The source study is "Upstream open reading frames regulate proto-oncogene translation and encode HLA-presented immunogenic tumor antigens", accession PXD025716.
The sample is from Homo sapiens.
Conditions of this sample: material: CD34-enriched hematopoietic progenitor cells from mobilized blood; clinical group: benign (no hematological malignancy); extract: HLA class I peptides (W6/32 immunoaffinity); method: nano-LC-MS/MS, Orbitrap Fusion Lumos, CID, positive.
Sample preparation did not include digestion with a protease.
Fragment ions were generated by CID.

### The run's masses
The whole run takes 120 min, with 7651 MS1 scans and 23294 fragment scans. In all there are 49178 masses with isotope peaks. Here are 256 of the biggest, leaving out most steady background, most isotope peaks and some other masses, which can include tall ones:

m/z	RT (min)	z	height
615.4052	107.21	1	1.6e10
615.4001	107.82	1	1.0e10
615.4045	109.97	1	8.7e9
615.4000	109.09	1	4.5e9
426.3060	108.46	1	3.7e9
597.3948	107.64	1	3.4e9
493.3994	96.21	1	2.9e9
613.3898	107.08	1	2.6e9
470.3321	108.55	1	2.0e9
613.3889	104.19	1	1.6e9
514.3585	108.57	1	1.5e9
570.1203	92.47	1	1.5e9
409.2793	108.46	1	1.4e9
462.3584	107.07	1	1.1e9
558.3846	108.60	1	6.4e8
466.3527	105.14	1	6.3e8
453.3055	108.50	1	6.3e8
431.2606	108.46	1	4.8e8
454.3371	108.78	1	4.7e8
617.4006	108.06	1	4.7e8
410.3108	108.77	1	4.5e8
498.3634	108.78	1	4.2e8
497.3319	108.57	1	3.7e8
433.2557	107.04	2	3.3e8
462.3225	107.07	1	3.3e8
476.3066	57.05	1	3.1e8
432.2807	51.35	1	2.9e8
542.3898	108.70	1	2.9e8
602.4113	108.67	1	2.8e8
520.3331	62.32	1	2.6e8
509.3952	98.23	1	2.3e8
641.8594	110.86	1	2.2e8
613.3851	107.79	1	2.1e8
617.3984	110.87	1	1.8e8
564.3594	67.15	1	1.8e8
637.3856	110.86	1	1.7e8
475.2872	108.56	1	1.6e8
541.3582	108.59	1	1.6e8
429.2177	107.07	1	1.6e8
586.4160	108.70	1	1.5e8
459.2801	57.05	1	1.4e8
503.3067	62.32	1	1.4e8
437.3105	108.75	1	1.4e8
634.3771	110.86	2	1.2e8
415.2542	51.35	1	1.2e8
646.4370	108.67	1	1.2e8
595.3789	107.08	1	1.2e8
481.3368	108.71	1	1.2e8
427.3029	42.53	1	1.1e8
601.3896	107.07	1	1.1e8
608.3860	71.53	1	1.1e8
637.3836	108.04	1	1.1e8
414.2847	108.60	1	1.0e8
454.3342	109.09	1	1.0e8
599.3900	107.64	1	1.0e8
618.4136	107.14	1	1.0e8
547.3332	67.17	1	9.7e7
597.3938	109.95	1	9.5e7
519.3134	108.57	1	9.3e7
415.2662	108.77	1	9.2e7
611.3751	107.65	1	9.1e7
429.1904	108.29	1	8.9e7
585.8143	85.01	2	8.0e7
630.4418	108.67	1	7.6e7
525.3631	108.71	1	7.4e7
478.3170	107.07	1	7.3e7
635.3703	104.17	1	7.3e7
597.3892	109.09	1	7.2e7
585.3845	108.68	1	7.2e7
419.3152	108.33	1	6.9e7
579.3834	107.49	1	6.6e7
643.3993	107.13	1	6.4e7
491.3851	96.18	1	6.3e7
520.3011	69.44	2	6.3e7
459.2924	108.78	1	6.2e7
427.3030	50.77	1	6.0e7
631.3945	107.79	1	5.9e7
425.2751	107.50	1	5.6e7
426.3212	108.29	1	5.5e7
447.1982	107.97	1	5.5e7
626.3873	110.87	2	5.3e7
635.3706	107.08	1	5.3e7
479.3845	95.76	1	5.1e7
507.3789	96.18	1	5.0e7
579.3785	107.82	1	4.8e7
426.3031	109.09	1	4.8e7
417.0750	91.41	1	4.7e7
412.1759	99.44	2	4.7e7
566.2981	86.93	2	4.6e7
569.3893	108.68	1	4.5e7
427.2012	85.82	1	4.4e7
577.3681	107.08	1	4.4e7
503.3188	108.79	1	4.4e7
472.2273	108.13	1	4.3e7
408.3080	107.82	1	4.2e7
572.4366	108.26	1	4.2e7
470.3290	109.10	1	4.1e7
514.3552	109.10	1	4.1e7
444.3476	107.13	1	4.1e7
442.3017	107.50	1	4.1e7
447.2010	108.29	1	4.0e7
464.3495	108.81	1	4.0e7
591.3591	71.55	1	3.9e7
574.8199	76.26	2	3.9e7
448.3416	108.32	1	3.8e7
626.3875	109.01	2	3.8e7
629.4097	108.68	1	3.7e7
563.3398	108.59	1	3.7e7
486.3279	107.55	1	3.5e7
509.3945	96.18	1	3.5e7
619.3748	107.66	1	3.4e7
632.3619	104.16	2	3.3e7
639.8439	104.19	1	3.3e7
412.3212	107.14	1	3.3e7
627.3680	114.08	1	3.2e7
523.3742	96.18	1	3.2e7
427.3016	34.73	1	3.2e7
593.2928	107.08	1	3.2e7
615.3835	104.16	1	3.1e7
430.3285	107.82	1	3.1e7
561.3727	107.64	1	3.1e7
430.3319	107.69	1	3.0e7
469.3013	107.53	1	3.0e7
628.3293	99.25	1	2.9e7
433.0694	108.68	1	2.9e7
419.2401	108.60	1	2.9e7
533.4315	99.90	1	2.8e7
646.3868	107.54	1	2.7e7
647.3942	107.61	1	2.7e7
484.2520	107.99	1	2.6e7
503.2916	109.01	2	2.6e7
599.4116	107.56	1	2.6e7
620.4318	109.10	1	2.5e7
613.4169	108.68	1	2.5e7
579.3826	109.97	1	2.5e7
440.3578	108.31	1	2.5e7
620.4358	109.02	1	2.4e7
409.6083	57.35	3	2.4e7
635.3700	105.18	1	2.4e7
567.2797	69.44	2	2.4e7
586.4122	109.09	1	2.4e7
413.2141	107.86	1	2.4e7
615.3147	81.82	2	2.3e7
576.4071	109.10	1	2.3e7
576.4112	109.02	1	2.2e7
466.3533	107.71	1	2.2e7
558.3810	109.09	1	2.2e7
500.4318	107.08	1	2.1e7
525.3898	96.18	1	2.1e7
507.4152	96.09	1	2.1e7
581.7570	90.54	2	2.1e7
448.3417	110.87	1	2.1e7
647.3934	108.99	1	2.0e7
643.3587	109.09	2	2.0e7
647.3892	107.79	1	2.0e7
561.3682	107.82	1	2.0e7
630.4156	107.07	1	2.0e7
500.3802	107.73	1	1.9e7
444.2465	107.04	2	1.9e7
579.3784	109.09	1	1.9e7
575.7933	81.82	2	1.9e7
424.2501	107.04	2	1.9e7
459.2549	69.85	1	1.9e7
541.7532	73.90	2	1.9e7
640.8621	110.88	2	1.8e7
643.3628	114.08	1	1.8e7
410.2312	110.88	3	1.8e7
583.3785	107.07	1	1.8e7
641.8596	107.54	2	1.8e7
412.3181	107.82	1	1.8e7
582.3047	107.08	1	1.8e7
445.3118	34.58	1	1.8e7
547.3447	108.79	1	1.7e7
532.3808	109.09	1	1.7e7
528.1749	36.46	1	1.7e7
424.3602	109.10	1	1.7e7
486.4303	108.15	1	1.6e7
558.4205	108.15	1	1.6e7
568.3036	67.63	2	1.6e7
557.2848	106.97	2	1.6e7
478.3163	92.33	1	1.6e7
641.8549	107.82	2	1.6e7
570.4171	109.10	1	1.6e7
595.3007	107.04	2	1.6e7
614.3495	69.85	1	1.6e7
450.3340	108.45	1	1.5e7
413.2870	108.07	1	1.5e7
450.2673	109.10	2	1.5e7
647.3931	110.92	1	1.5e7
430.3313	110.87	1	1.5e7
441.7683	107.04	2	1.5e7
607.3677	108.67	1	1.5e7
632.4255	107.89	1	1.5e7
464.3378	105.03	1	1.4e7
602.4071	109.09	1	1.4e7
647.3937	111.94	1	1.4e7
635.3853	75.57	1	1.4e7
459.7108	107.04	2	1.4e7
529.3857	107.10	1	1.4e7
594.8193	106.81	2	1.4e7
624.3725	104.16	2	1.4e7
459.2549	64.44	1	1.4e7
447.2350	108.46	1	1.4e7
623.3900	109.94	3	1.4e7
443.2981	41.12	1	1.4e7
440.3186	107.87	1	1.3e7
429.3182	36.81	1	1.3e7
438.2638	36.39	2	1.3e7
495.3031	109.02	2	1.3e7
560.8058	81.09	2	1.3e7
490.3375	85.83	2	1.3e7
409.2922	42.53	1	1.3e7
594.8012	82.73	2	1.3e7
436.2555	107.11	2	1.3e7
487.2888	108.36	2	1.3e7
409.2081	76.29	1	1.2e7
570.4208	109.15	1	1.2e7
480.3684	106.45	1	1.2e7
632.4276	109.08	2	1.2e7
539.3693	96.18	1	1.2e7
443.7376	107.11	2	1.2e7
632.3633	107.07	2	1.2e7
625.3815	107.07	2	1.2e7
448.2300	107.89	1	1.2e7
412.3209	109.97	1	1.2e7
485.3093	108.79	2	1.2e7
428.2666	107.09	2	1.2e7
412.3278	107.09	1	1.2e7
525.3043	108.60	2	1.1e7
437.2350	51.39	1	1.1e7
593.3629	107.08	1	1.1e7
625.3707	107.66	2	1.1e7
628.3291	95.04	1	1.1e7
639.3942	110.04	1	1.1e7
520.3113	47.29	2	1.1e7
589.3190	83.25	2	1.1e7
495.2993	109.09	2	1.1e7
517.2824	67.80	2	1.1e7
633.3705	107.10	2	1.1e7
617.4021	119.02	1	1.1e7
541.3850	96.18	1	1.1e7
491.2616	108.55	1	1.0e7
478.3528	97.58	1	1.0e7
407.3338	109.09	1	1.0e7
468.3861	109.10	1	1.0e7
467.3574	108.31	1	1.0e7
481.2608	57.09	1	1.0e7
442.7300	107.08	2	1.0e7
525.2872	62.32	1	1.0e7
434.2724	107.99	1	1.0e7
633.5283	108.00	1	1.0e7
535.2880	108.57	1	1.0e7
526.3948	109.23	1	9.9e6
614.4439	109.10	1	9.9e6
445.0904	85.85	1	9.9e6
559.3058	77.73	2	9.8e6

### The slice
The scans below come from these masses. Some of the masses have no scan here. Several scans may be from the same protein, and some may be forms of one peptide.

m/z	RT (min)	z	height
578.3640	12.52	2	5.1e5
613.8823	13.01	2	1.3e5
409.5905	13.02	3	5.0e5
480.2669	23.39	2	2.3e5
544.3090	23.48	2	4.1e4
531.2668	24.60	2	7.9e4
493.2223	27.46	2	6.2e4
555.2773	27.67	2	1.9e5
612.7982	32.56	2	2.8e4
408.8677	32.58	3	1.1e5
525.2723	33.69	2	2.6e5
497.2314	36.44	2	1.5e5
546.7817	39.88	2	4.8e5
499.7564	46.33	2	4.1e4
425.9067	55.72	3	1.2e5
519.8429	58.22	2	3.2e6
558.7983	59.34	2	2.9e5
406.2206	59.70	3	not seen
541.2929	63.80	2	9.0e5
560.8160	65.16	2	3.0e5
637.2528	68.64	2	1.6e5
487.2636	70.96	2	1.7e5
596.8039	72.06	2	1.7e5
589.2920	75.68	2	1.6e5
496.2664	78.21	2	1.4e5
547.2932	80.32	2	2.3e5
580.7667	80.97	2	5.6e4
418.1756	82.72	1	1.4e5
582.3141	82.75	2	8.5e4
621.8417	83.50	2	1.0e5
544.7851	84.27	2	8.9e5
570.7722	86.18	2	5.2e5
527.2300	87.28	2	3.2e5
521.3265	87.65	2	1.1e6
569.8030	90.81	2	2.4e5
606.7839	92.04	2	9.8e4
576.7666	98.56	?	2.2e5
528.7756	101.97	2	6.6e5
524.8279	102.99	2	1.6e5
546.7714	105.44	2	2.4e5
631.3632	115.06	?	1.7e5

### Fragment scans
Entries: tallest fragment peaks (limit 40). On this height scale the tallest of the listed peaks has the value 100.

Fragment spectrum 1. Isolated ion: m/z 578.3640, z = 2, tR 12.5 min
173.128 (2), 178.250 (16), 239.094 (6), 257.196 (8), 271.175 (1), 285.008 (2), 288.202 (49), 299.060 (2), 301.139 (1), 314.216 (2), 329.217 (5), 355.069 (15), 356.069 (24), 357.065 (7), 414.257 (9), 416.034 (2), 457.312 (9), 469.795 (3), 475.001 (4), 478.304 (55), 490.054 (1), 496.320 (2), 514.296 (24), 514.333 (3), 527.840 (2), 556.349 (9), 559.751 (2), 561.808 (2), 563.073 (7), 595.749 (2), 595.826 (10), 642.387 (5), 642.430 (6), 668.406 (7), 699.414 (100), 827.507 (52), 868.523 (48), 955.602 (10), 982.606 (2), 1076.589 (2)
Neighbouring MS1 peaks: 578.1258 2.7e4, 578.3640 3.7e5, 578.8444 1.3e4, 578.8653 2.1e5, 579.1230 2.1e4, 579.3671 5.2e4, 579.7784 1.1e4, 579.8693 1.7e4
Ranked matches:
#1 TVKKGKPELR - 0.99
Protein: Large ribosomal subunit protein uL14 (RPL23, P62829)
Explained peaks:
- y6, 699.414
- y8(2+), 478.304
- y7, 827.507
- y2, 288.202
- b8, 868.523
- y4, 514.296
- y8, 955.602
- y7(2+), 414.257
- b4, 457.312
- internal KK, 257.196
- b6, 642.430
- y5, 642.387
- b3, 329.217
- y8-17(2+), 469.795
- b5, 514.333
- a2, 173.128
- y9(2+), 527.840
- internal KKG, 314.216
- b5-18, 496.320
- y2-17, 271.175

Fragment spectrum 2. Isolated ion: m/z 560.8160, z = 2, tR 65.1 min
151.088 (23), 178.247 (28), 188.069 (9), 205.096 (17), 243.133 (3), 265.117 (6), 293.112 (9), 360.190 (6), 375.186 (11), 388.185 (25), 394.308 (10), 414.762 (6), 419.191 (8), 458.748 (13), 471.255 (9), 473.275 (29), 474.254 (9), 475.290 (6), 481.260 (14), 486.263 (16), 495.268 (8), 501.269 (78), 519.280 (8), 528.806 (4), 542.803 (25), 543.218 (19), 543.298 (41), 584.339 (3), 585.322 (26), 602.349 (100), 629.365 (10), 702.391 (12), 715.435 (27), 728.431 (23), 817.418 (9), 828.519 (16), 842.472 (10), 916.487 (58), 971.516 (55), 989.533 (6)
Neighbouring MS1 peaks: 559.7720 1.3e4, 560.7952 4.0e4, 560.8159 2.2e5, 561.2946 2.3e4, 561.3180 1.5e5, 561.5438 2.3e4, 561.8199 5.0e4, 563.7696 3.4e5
Ranked matches:
#1 EYLIKVNEI - 0.80
#2 EYLLKVNEI - 0.20
The sequence fits with Ile and with Leu.
Protein: Arf-GAP with SH3 domain, ANK repeat and PH domain-containing protein 1 (ASAP1, Q9ULH1) (or a close relative)
Explained peaks, assuming the first:
- y5, 602.349
- b4-18, 501.269
- b8-18, 971.516
- y6, 715.435
- y5-17, 585.322
- b3-18, 388.185
- b6-18, 728.431
- b8-18(2+), 486.263
- y7, 828.519
- y3, 375.186
- b7-18, 842.472
- b5-18, 629.365
- internal KVNE, 471.255
- y4, 474.254
- b2, 293.112
- b4, 519.280
- b8(2+), 495.268
- y7(2+), 414.762
- a2, 265.117
- b8, 989.533
- y2-18, 243.133
- y5-18, 584.339
Probable second peptide in the scan: RYTPAIDVW/2 at m/z 560.79, with y1 205.096, y3 419.191, b6 702.391, b7 817.418, b8 916.487

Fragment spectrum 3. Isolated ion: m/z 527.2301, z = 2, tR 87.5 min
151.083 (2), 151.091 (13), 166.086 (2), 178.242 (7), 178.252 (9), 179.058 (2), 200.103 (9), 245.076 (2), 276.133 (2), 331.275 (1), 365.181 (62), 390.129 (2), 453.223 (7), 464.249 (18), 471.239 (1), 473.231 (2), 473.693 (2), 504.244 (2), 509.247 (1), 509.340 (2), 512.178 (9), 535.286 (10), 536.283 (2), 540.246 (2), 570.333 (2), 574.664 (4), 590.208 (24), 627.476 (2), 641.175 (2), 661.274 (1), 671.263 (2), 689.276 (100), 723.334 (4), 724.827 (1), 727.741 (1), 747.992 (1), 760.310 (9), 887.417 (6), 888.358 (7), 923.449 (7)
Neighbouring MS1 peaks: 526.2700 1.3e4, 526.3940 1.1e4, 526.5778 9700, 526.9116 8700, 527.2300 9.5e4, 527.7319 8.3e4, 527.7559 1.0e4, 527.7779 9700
Ranked matches:
#1 (pyro)-QYDEAVAQF - 0.99
Protein: Nuclear autoantigenic sperm protein (NASP, P49321)
Explained peaks:
- b6, 689.276
- y3, 365.181
- b5, 590.208
- y4, 464.249
- y5, 535.286
- internal AQ, 200.103
- b7, 760.310
- internal DE, 245.076
- b3, 390.129
- y1, 166.086
- y2-18, 276.133
- b6-18, 671.263

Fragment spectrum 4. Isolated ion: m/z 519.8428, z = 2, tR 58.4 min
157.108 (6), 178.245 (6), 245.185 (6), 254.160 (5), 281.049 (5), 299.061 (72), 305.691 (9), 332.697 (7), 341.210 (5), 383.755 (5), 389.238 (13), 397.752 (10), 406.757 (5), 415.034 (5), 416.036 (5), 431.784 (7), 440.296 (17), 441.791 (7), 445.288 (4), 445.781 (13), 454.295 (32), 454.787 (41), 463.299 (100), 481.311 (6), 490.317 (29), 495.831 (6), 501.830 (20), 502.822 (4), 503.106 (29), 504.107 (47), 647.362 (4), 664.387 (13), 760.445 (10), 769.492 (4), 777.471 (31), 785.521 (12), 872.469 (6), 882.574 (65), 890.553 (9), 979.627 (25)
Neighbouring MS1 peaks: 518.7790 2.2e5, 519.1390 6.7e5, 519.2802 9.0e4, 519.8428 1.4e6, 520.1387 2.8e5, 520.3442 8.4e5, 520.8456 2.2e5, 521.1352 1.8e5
Ranked matches:
#1 RPSLRALLL - 0.99
Protein: Insulin-like growth factor-binding protein 7 (IGFBP7, Q16270)
Explained peaks:
- y8, 882.574
- b8(2+), 454.295
- b7-17, 777.471
- b6-17, 664.387
- b7-17(2+), 389.238
- b8-17(2+), 445.781
- y7, 785.521
- b7(2+), 397.752
- b5(2+), 305.691
- b8-17, 890.553
- b6-17(2+), 332.697
- y8(2+), 441.791
- y2, 245.185
- b6(2+), 341.210
- b2, 254.160
- b8-18(2+), 445.288

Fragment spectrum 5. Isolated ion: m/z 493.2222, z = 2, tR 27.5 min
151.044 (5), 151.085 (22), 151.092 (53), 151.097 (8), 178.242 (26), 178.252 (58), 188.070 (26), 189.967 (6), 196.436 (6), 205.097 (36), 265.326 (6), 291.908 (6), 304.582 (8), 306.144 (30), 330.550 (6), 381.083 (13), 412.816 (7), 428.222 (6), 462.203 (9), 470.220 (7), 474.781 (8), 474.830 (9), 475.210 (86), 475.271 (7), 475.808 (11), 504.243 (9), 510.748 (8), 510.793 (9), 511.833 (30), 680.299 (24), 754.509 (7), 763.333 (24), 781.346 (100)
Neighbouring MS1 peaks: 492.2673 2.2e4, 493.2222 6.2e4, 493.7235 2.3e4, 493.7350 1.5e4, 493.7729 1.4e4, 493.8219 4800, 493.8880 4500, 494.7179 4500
Ranked matches:
#1 SEHQPTTW - 0.90
Protein: Dolichyl-diphosphooligosaccharide--protein glycosyltransferase subunit STT3A (STT3A, P46977) (or a close relative)
Explained peaks:
- b7, 781.346
- y1, 205.097
- y2, 306.144
- b7-18, 763.333
- b6, 680.299
- y4, 504.243

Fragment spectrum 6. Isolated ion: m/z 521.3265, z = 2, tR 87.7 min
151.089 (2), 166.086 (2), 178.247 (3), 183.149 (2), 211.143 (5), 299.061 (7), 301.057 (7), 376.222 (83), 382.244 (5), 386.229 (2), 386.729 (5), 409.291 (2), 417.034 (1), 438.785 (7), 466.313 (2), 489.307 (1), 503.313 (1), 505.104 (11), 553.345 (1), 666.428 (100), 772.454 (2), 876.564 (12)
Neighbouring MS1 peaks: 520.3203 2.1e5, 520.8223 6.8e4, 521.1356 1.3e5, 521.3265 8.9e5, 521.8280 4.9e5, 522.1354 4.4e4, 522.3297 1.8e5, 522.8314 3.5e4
Ranked matches:
#1 RLPVSIPLF - 0.99
Protein: Proline-rich protein 7 (PRR7, Q8TB68)
Explained peaks:
- b6, 666.428
- y3, 376.222
- b8, 876.564
- b8(2+), 438.785
- b7(2+), 382.244
- internal LP, 211.143
- y7, 772.454
- b4, 466.313
- y1, 166.086
- internal LP-28, 183.149
- b5, 553.345
- y4, 489.307

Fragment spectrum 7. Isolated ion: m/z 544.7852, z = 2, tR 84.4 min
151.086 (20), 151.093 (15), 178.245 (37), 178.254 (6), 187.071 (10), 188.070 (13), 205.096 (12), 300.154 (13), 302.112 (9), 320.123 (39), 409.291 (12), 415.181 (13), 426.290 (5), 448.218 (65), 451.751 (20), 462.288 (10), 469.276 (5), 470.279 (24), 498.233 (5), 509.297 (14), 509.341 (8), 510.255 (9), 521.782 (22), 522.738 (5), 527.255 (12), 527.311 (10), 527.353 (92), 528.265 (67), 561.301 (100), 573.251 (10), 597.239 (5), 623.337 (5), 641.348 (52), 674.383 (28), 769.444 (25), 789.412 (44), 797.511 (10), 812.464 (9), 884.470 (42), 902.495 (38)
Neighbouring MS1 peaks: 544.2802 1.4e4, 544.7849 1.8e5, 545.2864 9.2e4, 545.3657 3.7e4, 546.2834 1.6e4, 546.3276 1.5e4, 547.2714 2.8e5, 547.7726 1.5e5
Ranked matches:
#1 GELDILKDW - 0.99
Protein: Mitochondrial import inner membrane translocase subunit TIM44 (TIMM44, O43615)
Explained peaks:
- y4, 561.301
- b5, 528.265
- y3, 448.218
- b6, 641.348
- y6, 789.412
- b8, 884.470
- y2, 320.123
- y7, 902.495
- y5, 674.383
- b7, 769.444
- y7(2+), 451.751
- b4, 415.181
- b3, 300.154
- y1, 205.096
- b2, 187.071
- b5-18, 510.255
- y2-18, 302.112
- b6-18, 623.337

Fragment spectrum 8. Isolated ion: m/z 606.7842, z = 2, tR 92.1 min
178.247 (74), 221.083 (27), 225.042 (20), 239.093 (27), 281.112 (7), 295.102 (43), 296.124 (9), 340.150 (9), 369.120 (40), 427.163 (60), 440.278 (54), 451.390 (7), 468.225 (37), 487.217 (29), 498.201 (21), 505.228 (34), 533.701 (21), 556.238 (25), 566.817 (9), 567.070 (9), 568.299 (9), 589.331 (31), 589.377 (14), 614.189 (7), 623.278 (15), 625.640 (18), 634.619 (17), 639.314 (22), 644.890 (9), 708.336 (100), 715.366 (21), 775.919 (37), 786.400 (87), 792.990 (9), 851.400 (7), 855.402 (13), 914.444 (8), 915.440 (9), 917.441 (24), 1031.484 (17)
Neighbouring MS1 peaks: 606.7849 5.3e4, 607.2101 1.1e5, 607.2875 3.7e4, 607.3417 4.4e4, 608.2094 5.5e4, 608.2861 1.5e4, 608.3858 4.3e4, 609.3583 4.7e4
Ranked matches:
#1 EEVFPLAMNY - 0.99
Protein: G1/S-specific cyclin-D2 (CCND2, P30279) (or a close relative)
Explained peaks:
- y6, 708.336
- b7, 786.400
- y3, 427.163
- b4, 505.228
- b4-18, 487.217
- b8, 917.441
- b6, 715.366
- y4, 498.201
- b9, 1031.484
- y7, 855.402
- y2, 296.124
- b3-18, 340.150

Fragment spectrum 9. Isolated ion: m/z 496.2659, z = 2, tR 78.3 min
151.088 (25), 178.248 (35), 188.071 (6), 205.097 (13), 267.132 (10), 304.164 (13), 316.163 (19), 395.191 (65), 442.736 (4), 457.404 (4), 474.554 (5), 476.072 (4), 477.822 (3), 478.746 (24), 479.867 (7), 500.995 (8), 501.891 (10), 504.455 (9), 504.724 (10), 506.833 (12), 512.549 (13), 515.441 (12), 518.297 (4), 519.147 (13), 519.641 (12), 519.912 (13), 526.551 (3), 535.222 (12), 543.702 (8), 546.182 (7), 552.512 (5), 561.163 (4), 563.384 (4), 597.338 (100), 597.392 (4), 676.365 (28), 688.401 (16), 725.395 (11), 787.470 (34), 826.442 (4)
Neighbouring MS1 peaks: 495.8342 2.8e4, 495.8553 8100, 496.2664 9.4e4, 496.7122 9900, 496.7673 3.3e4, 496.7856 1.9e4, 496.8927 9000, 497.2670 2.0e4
Ranked matches:
#1 PFAPAIQTF - 0.98
Protein: Ubiquitin-like modifier-activating enzyme 7 (UBA7, P41226)
Explained peaks:
- b6, 597.338
- y3, 395.191
- y6, 676.365
- b3, 316.163
- b7, 725.395
- y2, 267.132
- b8, 826.442

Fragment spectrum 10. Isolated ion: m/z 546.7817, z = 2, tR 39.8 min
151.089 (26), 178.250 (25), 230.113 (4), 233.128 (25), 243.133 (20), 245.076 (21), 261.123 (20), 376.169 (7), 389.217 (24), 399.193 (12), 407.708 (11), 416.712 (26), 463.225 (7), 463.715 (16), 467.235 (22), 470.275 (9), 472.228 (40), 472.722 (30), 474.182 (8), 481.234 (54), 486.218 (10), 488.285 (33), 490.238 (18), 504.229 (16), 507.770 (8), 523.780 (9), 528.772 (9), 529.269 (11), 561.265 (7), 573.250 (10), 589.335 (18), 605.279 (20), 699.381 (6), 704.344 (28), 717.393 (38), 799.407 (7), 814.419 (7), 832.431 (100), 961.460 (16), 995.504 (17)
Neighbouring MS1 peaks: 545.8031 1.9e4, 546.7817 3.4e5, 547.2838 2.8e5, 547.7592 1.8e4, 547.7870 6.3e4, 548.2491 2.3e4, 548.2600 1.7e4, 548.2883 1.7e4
Ranked matches:
#1 PYKVTQDEL - 0.99
Protein: Nucleolin (NCL, P19338)
Explained peaks:
- b8(2+), 481.234
- b8-18(2+), 472.228
- b6, 717.393
- b4, 488.285
- b8-17(2+), 472.722
- y6, 704.344
- b7(2+), 416.712
- a2, 233.128
- b3, 389.217
- internal DE, 245.076
- y2-18, 243.133
- b2, 261.123
- y5, 605.279
- b5, 589.335
- y8, 995.504
- b8, 961.460
- y4, 504.229
- b7-18(2+), 407.708
- y4-18, 486.218
- b4-18, 470.275
- internal TQDE, 474.182
- y3, 376.169
- b6-18, 699.381
- internal TQ, 230.113

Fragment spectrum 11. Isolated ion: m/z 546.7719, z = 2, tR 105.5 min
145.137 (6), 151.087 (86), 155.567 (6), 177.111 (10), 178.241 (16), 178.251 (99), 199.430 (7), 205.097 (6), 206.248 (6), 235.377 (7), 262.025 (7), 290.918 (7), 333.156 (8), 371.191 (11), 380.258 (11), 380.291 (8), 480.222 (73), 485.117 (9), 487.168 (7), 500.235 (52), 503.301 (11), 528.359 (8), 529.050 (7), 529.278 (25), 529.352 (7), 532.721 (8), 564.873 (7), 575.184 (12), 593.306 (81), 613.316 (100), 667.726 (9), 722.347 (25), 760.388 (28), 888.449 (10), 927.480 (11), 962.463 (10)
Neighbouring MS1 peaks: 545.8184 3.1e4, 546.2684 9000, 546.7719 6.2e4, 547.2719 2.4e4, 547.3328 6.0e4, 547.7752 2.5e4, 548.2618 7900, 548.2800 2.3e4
Ranked matches:
#1 GELAELFQW - 0.99
Protein: dCTP pyrophosphatase 1 (DCTPP1, Q9H773)
Explained peaks:
- b6, 613.316
- y4, 593.306
- y3, 480.222
- b5, 500.235
- b7, 760.388
- y5, 722.347
- b4, 371.191
- b8, 888.449
- y2, 333.156
- y1, 205.097

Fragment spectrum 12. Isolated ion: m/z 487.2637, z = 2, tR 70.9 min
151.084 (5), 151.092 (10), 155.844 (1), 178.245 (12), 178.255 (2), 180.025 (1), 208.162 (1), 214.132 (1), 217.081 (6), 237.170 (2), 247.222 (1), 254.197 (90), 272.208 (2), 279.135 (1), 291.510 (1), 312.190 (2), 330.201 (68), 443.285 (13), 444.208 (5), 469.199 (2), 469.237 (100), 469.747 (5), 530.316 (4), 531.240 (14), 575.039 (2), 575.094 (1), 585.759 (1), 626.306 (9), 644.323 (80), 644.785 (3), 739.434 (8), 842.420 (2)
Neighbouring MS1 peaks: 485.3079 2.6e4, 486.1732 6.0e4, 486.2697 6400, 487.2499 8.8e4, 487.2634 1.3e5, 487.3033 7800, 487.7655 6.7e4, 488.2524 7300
Ranked matches:
#1 SEINSLPTI - 0.95
Protein: Nucleolar protein 10 (NOL10, Q9BSC4)
Explained peaks:
- b6, 644.323
- y3, 330.201
- b5, 531.240
- y4, 443.285
- y7-18, 739.434
- b2, 217.081
- b4, 444.208
- y5, 530.316
- y3-18, 312.190
- b8, 842.420

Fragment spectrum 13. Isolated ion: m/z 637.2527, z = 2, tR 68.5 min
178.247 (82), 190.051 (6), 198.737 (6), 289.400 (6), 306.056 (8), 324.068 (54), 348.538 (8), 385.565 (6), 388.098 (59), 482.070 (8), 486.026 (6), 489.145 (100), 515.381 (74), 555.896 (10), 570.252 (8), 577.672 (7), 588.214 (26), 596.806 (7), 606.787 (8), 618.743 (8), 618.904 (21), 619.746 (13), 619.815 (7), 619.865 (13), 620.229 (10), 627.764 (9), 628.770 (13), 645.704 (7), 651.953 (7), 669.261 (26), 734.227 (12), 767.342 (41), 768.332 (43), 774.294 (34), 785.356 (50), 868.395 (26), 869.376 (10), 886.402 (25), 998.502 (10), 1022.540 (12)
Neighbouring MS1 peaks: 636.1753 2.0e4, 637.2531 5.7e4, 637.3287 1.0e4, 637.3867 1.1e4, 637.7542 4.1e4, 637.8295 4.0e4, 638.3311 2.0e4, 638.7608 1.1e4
Ranked matches: no reliable match

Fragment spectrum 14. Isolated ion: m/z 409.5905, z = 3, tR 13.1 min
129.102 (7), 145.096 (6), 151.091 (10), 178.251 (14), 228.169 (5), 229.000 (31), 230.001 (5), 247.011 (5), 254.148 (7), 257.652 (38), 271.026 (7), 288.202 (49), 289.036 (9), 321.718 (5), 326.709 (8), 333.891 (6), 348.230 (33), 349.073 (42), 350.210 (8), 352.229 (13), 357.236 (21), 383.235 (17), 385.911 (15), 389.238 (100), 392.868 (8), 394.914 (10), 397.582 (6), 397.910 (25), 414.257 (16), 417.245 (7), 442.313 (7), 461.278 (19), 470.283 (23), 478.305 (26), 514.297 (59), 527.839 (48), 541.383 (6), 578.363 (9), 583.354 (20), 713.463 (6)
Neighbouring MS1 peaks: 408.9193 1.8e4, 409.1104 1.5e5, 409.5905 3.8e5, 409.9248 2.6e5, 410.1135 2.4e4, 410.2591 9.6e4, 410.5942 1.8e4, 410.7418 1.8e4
Against scan 1, the neutral mass is about 71.04 Da heavier. Recurring here: that scan's y2, y4, y7(2+), y8(2+) and y9(2+). Moved by the same mass: that scan's b6 to 713.463 (b7 here).
Ranked matches:
#1 ATVKKGKPELR - 0.99
Protein: Large ribosomal subunit protein uL14 (RPL23, P62829)
Explained peaks:
- y4, 514.297
- y2, 288.202
- y9(2+), 527.839
- y4(2+), 257.652
- b7-18(2+), 348.230
- y8(2+), 478.305
- b9(2+), 470.283
- b7(2+), 357.236
- b9-18(2+), 461.278
- y7(2+), 414.257
- y10(3+), 385.911
- y9(3+), 352.229
- y10(2+), 578.363
- y6(2+), 350.210
- b3-18, 254.148
- internal KKGK, 442.313
- y3, 417.245
- b7, 713.463
- a2, 145.096
- internal VK, 228.169

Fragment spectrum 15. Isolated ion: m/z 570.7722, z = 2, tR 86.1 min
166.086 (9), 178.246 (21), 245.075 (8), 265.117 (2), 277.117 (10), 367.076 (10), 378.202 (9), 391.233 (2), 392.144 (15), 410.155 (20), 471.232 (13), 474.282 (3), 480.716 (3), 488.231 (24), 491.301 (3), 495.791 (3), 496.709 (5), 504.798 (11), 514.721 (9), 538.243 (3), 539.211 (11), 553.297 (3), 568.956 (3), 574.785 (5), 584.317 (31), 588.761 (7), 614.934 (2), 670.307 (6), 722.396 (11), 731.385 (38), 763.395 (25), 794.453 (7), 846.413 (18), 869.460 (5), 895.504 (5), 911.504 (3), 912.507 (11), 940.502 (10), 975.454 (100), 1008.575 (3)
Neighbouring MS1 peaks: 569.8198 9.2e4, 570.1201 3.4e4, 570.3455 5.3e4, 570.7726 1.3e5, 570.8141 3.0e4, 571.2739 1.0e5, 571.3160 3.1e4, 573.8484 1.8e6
Ranked matches:
#1 HYGLLFDEF - 0.99
Protein: Protein FAM114A2 (FAM114A2, Q9NRY5)
Explained peaks:
- b8, 975.454
- b6, 731.385
- b5, 584.317
- b8(2+), 488.231
- y3, 410.155
- b7, 846.413
- y3-18, 392.144
- b4, 471.232
- y4-18, 539.211
- y2-18, 277.117
- y1, 166.086
- internal DE, 245.075
- y5, 670.307

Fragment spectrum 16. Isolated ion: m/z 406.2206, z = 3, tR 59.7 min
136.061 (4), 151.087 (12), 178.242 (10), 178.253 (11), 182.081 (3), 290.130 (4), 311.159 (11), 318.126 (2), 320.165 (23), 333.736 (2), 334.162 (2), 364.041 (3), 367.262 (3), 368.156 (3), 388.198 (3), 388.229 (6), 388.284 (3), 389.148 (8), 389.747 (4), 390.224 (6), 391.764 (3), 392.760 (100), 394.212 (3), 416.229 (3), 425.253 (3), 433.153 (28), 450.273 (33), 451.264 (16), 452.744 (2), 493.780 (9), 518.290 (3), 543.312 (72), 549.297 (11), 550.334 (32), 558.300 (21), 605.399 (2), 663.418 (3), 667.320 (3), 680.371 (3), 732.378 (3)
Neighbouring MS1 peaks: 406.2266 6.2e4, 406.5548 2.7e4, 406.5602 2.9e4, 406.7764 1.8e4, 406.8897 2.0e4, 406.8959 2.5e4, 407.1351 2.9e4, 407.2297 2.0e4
Ranked matches:
#1 TEHWLVRIY - 0.99
Protein: Dolichyl-diphosphooligosaccharide--protein glycosyltransferase subunit STT3A (STT3A, P46977)
Explained peaks:
- y4, 550.334
- y8(2+), 558.300
- y3, 451.264
- y8-18(2+), 549.297
- y7(2+), 493.780
- b8(2+), 518.290
- b5, 667.320
- y5, 663.418
- b3, 368.156
- y1, 182.081
- y6(2+), 425.253
- b7-18(2+), 452.744
- b5(2+), 334.162

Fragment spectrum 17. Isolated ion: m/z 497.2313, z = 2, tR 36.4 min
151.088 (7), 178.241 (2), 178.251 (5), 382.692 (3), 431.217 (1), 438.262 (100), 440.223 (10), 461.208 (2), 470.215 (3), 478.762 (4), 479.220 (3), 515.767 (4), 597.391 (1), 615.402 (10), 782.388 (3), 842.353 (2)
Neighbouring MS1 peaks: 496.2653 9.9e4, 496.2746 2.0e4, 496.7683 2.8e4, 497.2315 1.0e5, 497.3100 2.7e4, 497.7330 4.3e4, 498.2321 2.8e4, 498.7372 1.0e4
Ranked matches: no reliable match

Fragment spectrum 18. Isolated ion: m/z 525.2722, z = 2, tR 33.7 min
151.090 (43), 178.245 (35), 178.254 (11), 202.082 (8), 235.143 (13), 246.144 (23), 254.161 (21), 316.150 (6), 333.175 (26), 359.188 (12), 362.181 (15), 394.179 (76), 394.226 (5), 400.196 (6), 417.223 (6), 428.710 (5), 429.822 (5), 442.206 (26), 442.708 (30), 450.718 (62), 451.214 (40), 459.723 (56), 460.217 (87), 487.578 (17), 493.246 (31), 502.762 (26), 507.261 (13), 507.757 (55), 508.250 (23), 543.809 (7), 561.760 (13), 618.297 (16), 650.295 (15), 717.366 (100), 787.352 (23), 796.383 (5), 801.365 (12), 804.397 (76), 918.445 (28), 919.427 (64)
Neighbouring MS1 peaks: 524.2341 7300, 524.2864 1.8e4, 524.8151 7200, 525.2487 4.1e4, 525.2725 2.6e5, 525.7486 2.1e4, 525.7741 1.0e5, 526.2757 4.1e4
Ranked matches:
#1 RPYSNVSNL - 0.99
Protein: Myotubularin-related protein 5 (SBF1, O95248)
Explained peaks:
- b6, 717.366
- b7, 804.397
- b8-18(2+), 450.718
- b8(2+), 459.723
- b8-17(2+), 451.214
- b8, 918.445
- y3, 333.175
- y2, 246.144
- b2, 254.161
- b5, 618.297
- b6(2+), 359.188
- internal SN, 202.082
- y3-17, 316.150
- b3-17, 400.196
- b3, 417.223
- y7, 796.383

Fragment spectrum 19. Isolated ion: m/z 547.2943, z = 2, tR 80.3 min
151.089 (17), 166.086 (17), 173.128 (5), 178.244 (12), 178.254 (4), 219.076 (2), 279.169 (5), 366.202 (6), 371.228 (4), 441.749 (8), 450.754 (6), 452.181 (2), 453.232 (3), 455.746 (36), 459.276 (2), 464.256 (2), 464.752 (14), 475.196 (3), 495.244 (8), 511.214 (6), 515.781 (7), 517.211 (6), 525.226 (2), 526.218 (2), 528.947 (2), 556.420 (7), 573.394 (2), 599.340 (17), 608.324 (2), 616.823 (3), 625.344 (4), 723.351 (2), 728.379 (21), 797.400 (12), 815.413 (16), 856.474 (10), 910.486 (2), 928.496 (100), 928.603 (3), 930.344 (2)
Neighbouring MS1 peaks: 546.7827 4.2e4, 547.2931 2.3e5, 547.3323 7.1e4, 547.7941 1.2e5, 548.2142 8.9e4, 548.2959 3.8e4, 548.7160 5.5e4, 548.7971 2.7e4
Ranked matches:
#1 KEIDLESIF - 0.99
Protein: Kinesin-like protein KIF2A (KIF2A, O00139)
Explained peaks:
- b8, 928.496
- b8-18(2+), 455.746
- b6, 728.379
- y1, 166.086
- b5, 599.340
- b7, 815.413
- b8(2+), 464.752
- b7-18, 797.400
- y4, 495.244
- y3, 366.202
- y2, 279.169
- b3, 371.228
- b8-18, 910.486
- y6, 723.351
- y5, 608.324

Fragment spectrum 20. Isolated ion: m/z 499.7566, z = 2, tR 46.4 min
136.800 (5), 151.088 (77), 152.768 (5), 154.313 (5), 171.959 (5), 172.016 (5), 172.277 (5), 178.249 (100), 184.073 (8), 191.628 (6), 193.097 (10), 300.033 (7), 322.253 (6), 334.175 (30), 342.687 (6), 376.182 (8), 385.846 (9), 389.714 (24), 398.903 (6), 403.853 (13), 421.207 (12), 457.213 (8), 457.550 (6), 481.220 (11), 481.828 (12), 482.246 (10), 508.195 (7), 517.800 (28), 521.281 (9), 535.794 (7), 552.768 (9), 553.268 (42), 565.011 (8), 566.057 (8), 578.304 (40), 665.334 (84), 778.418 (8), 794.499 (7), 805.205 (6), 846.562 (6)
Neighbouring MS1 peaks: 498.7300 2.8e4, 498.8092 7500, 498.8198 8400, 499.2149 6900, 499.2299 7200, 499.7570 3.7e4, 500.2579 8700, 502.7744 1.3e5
Ranked matches:
#1 GYLSGFQAR - 0.90
Explained peaks:
- y6, 665.334
- y5, 578.304
- b3, 334.175
- y7(2+), 389.714
- b4, 421.207
- a2, 193.097
- y4, 521.281
- y7, 778.418

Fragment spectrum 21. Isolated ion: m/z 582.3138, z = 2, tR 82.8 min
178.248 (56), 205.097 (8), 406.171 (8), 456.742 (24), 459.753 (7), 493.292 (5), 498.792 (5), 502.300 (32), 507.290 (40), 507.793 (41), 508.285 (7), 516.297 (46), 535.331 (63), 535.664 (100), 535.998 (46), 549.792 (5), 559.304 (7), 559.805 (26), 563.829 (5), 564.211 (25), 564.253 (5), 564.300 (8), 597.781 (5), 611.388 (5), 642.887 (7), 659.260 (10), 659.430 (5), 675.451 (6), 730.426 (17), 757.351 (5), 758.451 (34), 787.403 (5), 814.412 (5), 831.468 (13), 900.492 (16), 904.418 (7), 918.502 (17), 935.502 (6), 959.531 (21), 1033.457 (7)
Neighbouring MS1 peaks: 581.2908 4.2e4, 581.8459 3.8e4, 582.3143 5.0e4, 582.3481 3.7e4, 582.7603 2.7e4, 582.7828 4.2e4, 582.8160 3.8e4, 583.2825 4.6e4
Ranked matches:
#1 VELRIFSNW - 0.90
Protein: SUN domain-containing protein 1 (SUN1, O94901)
Explained peaks:
- b6, 758.451
- b8, 959.531
- y3, 406.171
- y1, 205.097
- y7, 935.502
- b5, 611.388

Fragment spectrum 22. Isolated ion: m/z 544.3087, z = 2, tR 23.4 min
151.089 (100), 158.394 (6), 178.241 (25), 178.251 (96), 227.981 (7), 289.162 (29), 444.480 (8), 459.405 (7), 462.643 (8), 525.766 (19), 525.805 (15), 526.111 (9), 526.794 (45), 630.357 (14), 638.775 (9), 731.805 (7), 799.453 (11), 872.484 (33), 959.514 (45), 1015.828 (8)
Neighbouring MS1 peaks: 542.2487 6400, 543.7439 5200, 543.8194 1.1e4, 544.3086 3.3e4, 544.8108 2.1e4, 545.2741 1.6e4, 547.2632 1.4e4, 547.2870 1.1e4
Ranked matches:
#1 KSIEVIENR - 0.99
Protein: Nuclear autoantigenic sperm protein (NASP, P49321)
Explained peaks:
- y8, 959.514
- y7, 872.484
- y2, 289.162
- y5, 630.357
- b7, 799.453

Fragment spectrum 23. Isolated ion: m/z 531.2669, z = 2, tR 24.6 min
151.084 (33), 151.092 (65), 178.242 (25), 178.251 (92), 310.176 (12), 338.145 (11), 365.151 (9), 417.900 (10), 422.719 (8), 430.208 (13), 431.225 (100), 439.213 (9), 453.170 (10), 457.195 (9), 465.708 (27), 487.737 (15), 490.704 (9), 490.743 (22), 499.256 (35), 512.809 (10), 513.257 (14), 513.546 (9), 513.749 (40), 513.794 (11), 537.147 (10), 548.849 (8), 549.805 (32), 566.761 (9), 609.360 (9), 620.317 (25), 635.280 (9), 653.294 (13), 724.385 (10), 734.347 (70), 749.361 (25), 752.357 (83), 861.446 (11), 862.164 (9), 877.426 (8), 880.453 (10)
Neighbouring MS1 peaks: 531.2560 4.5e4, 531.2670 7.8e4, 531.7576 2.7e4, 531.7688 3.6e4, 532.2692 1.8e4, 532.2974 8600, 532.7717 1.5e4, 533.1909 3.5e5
Ranked matches:
#1 AEHDVTVKY - 0.99
Protein: Xaa-Arg dipeptidase (PM20D2, Q8IYS1)
Explained peaks:
- y7(2+), 431.225
- b7, 752.357
- b7-18, 734.347
- b6, 653.294
- y2, 310.176
- y7, 861.446
- b3, 338.145
- b4, 453.170
- b8, 880.453
- y6, 724.385
- y5, 609.360
- b6-18, 635.280
- y7-17(2+), 422.719

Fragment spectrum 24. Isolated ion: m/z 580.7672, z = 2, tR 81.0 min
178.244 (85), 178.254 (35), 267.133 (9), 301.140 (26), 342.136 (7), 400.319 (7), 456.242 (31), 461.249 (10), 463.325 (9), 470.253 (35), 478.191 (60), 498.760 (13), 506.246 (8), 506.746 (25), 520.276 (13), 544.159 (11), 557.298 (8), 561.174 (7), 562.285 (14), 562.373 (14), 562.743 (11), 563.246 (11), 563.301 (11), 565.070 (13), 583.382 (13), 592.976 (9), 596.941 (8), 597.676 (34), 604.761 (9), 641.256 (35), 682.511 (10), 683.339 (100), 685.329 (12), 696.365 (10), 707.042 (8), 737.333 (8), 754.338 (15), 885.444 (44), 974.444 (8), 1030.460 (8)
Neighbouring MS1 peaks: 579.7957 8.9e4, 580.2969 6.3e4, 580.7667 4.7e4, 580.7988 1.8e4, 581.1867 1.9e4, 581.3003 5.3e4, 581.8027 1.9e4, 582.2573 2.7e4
Ranked matches:
#1 GEAGYYLTTW - 0.90
Protein: Ras and Rab interactor-like protein (RINL, Q6ZS11)
Explained peaks:
- y5, 683.339
- b5, 478.191
- b6, 641.256
- b7, 754.338
- y4, 520.276

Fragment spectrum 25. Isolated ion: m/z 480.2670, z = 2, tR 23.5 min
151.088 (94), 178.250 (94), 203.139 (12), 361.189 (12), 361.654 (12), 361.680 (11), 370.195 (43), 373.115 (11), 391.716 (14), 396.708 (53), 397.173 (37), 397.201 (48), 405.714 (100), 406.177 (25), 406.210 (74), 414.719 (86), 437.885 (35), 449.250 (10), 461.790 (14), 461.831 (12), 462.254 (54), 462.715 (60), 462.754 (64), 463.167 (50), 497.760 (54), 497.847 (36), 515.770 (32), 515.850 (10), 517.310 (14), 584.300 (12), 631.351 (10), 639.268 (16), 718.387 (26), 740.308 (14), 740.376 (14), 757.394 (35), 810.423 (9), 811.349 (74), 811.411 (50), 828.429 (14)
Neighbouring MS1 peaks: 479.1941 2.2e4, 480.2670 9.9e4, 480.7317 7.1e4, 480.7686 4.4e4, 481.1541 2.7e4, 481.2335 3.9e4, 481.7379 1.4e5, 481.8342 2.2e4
Ranked matches:
#1 LQNSSARAL - 0.40
#2 none of these - 0.60
Protein: Myosin light chain kinase, smooth muscle (MYLK, Q15746), if the peptide is right
Explained peaks:
- b8-18(2+), 405.714
- b8(2+), 414.719
- b8-17(2+), 406.210
- b8-17, 811.411
- b7-18(2+), 370.195
- b7, 757.394
- y7, 718.387
- b8, 828.429
- b7-17, 740.376
- y5, 517.310
- y2, 203.139
- b8-18, 810.423

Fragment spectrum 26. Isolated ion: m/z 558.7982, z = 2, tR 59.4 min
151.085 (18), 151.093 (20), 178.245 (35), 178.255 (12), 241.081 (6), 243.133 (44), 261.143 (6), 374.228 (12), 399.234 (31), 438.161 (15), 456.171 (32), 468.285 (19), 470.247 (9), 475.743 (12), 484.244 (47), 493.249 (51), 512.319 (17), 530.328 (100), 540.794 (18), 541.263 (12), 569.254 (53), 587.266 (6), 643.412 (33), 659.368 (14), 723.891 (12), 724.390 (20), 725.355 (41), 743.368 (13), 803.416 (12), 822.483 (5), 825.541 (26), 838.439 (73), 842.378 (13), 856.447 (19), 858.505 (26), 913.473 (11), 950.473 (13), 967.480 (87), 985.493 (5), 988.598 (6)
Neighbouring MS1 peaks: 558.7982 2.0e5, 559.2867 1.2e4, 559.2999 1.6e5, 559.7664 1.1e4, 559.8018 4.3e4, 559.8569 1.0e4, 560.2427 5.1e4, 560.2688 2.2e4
Ranked matches:
#1 EESQIRIEL - 0.99
Protein: Rho-associated protein kinase 2 (ROCK2, O75116)
Explained peaks:
- y4, 530.328
- b8-18, 967.480
- b7-18, 838.439
- b5-18, 569.254
- b8(2+), 493.249
- b8-18(2+), 484.244
- y2-18, 243.133
- b6-18, 725.355
- y5, 643.412
- b4-18, 456.171
- internal RIE, 399.234
- y7, 858.505
- b7, 856.447
- y4-18, 512.319
- b6, 743.368
- y3, 374.228
- b5, 587.266
- b2-18, 241.081
- y2, 261.143
- b8, 985.493

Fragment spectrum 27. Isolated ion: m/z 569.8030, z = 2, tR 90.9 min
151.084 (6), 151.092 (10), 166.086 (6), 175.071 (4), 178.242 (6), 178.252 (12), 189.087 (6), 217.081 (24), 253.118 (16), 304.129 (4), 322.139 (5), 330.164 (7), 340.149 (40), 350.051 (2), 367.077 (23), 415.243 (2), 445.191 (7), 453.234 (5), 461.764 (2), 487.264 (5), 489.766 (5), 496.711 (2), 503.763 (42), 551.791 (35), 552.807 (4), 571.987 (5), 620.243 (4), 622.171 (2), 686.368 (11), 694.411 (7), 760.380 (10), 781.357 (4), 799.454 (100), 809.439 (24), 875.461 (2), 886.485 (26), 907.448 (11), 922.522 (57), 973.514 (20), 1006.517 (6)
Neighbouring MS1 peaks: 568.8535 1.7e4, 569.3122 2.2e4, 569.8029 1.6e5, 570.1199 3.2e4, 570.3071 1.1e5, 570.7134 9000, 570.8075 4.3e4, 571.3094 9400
Ranked matches:
#1 SELDKLLSSF - 0.99
Protein: Centromere protein F (CENPF, P49454)
Explained peaks:
- b7, 799.454
- y8, 922.522
- y3, 340.149
- b8, 886.485
- y7, 809.439
- b2, 217.081
- b9, 973.514
- y2, 253.118
- b6, 686.368
- b4, 445.191
- y6, 694.411
- b3, 330.164
- y1, 166.086
- a2, 189.087
- y3-18, 322.139
- y4, 453.234
- b9(2+), 487.264
- internal SS, 175.071
- y8(2+), 461.764

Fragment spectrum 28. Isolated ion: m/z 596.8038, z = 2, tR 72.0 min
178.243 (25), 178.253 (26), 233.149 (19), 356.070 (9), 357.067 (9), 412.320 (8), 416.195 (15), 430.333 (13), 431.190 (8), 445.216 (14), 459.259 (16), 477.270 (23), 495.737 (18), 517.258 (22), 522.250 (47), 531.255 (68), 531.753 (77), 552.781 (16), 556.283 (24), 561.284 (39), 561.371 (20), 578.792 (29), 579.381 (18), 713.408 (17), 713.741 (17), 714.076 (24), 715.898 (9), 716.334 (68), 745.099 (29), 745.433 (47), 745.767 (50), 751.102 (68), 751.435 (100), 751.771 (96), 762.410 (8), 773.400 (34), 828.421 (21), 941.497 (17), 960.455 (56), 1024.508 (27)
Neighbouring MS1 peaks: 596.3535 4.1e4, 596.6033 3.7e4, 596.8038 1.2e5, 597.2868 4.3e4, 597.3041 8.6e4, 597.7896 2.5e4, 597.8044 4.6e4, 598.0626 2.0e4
Ranked matches:
#1 APFDREPFTL - 0.99
Protein: Lymphocyte cytosolic protein 2 (LCP2, Q13094)
Explained peaks:
- b9(2+)+i, 531.753
- b6, 716.334
- b9(2+), 531.255
- b8, 960.455
- b9-18(2+), 522.250
- y9(2+), 561.284
- y8, 1024.508
- y4, 477.270
- y2, 233.149
- y4-18, 459.259
- b4, 431.190
- y6, 762.410

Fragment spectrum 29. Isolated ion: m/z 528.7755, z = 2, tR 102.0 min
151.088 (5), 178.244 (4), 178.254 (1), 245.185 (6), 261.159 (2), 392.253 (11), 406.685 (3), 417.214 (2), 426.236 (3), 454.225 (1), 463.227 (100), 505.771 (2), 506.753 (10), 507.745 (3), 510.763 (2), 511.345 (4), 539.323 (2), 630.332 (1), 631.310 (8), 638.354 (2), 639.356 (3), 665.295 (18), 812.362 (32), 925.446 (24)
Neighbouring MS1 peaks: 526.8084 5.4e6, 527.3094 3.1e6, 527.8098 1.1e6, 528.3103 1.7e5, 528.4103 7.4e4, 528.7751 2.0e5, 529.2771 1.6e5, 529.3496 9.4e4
Ranked matches:
#1 MIGSEFFLL - 0.55
#2 VM(ox)PSSFFLL - 0.35
The evidence is split between these peptides.
Explained peaks, assuming the first:
- b7, 812.362
- b8, 925.446
- b6, 665.295
- y3, 392.253
- y2, 245.185
- y4, 539.323

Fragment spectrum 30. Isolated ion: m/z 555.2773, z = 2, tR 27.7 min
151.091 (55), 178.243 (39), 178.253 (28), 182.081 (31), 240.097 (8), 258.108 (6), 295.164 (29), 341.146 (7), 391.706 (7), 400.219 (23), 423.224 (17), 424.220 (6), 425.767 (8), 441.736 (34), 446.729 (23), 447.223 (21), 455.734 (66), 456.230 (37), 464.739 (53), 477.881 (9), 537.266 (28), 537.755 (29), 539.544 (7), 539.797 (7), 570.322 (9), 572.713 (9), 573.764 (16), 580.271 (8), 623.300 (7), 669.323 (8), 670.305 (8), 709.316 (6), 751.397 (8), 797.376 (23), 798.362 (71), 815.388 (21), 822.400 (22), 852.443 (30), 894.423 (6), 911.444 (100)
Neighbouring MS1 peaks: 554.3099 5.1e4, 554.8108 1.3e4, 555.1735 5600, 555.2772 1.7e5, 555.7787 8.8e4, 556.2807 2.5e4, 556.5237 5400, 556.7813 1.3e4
Ranked matches:
#1 QETKEAQLY - 0.99
Protein: Nuclear autoantigenic sperm protein (NASP, P49321)
Explained peaks:
- b8-17, 911.444
- b7-17, 798.362
- b8-18(2+), 455.734
- b8(2+), 464.739
- b8-17(2+), 456.230
- y1, 182.081
- y7, 852.443
- y2, 295.164
- b7-18, 797.376
- b7, 815.388
- y3, 423.224
- b6-18, 669.323
- b6-17, 670.305
- y6, 751.397
- b2-18, 240.097
- y5, 623.300
- b3-18, 341.146
- b2, 258.108

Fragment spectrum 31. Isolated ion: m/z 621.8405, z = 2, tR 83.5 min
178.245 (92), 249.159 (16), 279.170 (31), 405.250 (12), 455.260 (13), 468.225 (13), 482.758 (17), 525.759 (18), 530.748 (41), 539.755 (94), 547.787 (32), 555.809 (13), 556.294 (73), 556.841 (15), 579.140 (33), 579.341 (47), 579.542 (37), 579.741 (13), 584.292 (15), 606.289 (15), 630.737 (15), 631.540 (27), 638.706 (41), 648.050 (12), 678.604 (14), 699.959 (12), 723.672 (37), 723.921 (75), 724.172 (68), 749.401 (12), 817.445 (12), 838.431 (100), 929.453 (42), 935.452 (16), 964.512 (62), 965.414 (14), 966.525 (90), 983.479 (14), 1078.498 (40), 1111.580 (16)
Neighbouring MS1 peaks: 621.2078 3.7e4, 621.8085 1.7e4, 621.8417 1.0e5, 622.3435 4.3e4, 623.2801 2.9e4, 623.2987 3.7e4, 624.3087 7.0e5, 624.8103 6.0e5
Ranked matches:
#1 IYKPVTDFFL - 0.99
Protein: Leucine-rich PPR motif-containing protein, mitochondrial (LRPPRC, P42704)
Explained peaks:
- y7, 838.431
- y8, 966.525
- b9(2+), 556.294
- b8, 964.512
- b9-17(2+), 547.787
- y2, 279.170
- b8(2+), 482.758
- a2, 249.159
- b9, 1111.580
- b7, 817.445
- b3, 405.250

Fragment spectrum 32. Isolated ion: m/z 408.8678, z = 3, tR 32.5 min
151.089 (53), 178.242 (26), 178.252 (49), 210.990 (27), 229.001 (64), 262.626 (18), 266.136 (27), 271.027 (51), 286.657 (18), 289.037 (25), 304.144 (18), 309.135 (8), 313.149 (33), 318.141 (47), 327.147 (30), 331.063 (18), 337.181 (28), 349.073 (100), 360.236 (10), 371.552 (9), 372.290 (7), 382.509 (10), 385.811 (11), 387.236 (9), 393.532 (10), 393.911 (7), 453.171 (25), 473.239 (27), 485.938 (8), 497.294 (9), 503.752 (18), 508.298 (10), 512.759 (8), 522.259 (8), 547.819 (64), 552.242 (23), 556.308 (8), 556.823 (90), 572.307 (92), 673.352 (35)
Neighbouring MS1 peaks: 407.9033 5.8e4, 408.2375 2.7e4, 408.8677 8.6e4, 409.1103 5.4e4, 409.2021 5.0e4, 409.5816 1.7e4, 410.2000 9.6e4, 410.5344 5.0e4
Relative to scan 23, the neutral mass is about 163.06 Da heavier. Shared peaks include scan 23's b4. Shifted by that mass, divided by the ion's charge: scan 23's y2 to 473.239 (y3 here), y7(2+) to 512.759 (y8(2+) here).
Ranked matches:
#1 AEHDVTVKYY - 0.99
Protein: Xaa-Arg dipeptidase (PM20D2, Q8IYS1)
Explained peaks:
- y4, 572.307
- b6-18(2+), 318.141
- y5, 673.352
- b6(2+), 327.147
- y5(2+), 337.181
- y3, 473.239
- b4, 453.171
- b5, 552.242
- y4(2+), 286.657
- y8-18(2+), 503.752
- b9(2+), 522.259
- y8(2+), 512.759

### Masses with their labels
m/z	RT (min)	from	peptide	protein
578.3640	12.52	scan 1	TVKKGKPELR	RPL23
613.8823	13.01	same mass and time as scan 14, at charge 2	ATVKKGKPELR	RPL23
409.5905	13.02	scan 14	ATVKKGKPELR	RPL23
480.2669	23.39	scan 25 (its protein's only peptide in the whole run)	LQNSSARAL (only a guess)	MYLK, if the peptide is right (rests on one peptide)
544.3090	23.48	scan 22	KSIEVIENR	NASP
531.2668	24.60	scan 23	AEHDVTVKY	PM20D2
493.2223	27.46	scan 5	SEHQPTTW	STT3A (or a close relative)
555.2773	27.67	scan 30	QETKEAQLY	NASP
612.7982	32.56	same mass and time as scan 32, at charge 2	AEHDVTVKYY	PM20D2
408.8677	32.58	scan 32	AEHDVTVKYY	PM20D2
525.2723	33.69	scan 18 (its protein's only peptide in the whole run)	RPYSNVSNL	SBF1 (rests on one peptide)
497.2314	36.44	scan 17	no label	-
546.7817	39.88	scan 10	PYKVTQDEL	NCL
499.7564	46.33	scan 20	GYLSGFQAR	-
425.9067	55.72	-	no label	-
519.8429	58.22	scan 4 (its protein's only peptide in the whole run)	RPSLRALLL	IGFBP7 (rests on one peptide)
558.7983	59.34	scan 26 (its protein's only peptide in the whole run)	EESQIRIEL	ROCK2 (rests on one peptide)
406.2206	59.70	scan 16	TEHWLVRIY	STT3A
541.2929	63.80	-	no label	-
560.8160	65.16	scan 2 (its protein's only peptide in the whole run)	EYLIKVNEI (I or L uncertain)	ASAP1 (or a close relative) (rests on one peptide)
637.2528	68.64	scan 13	no label	-
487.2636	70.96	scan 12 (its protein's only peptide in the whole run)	SEINSLPTI	NOL10 (rests on one peptide)
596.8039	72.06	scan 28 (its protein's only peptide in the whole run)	APFDREPFTL	LCP2 (rests on one peptide)
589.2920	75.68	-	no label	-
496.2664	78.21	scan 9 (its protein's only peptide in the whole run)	PFAPAIQTF	UBA7 (rests on one peptide)
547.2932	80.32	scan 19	KEIDLESIF	KIF2A
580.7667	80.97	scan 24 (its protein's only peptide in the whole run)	GEAGYYLTTW	RINL (rests on one peptide)
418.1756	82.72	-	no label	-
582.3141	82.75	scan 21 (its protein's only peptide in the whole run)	VELRIFSNW	SUN1 (rests on one peptide)
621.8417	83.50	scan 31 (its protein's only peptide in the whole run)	IYKPVTDFFL	LRPPRC (rests on one peptide)
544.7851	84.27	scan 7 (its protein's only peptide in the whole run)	GELDILKDW	TIMM44 (rests on one peptide)
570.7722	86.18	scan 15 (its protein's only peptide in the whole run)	HYGLLFDEF	FAM114A2 (rests on one peptide)
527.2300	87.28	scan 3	(pyro)-QYDEAVAQF	NASP
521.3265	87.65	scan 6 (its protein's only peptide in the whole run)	RLPVSIPLF	PRR7 (rests on one peptide)
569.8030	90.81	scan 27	SELDKLLSSF	CENPF
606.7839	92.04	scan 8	EEVFPLAMNY	CCND2 (or a close relative)
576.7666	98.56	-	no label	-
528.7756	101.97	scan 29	MIGSEFFLL (uncertain)	-
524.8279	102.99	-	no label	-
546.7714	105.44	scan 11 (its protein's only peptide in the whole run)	GELAELFQW	DCTPP1 (rests on one peptide)
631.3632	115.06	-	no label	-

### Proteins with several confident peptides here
- Scans 1 and 14: 2 peptides of Large ribosomal subunit protein uL14 (RPL23, P62829). These scans cover residues 63-73 of its 140 residues.
- Scans 3, 22 and 30: 3 peptides of Nuclear autoantigenic sperm protein (NASP, P49321). These scans cover residues 532-540, 599-607 and 609-617 of its 788 residues.
- Scans 5 and 16: 2 peptides of Dolichyl-diphosphooligosaccharide--protein glycosyltransferase subunit STT3A (STT3A, P46977). These scans cover residues 350-357 and 684-692 of its 705 residues. 1 of the peptides could also come from a close relative.
- Scans 23 and 32: 2 peptides of Xaa-Arg dipeptidase (PM20D2, Q8IYS1). These scans cover residues 202-211 of its 436 residues.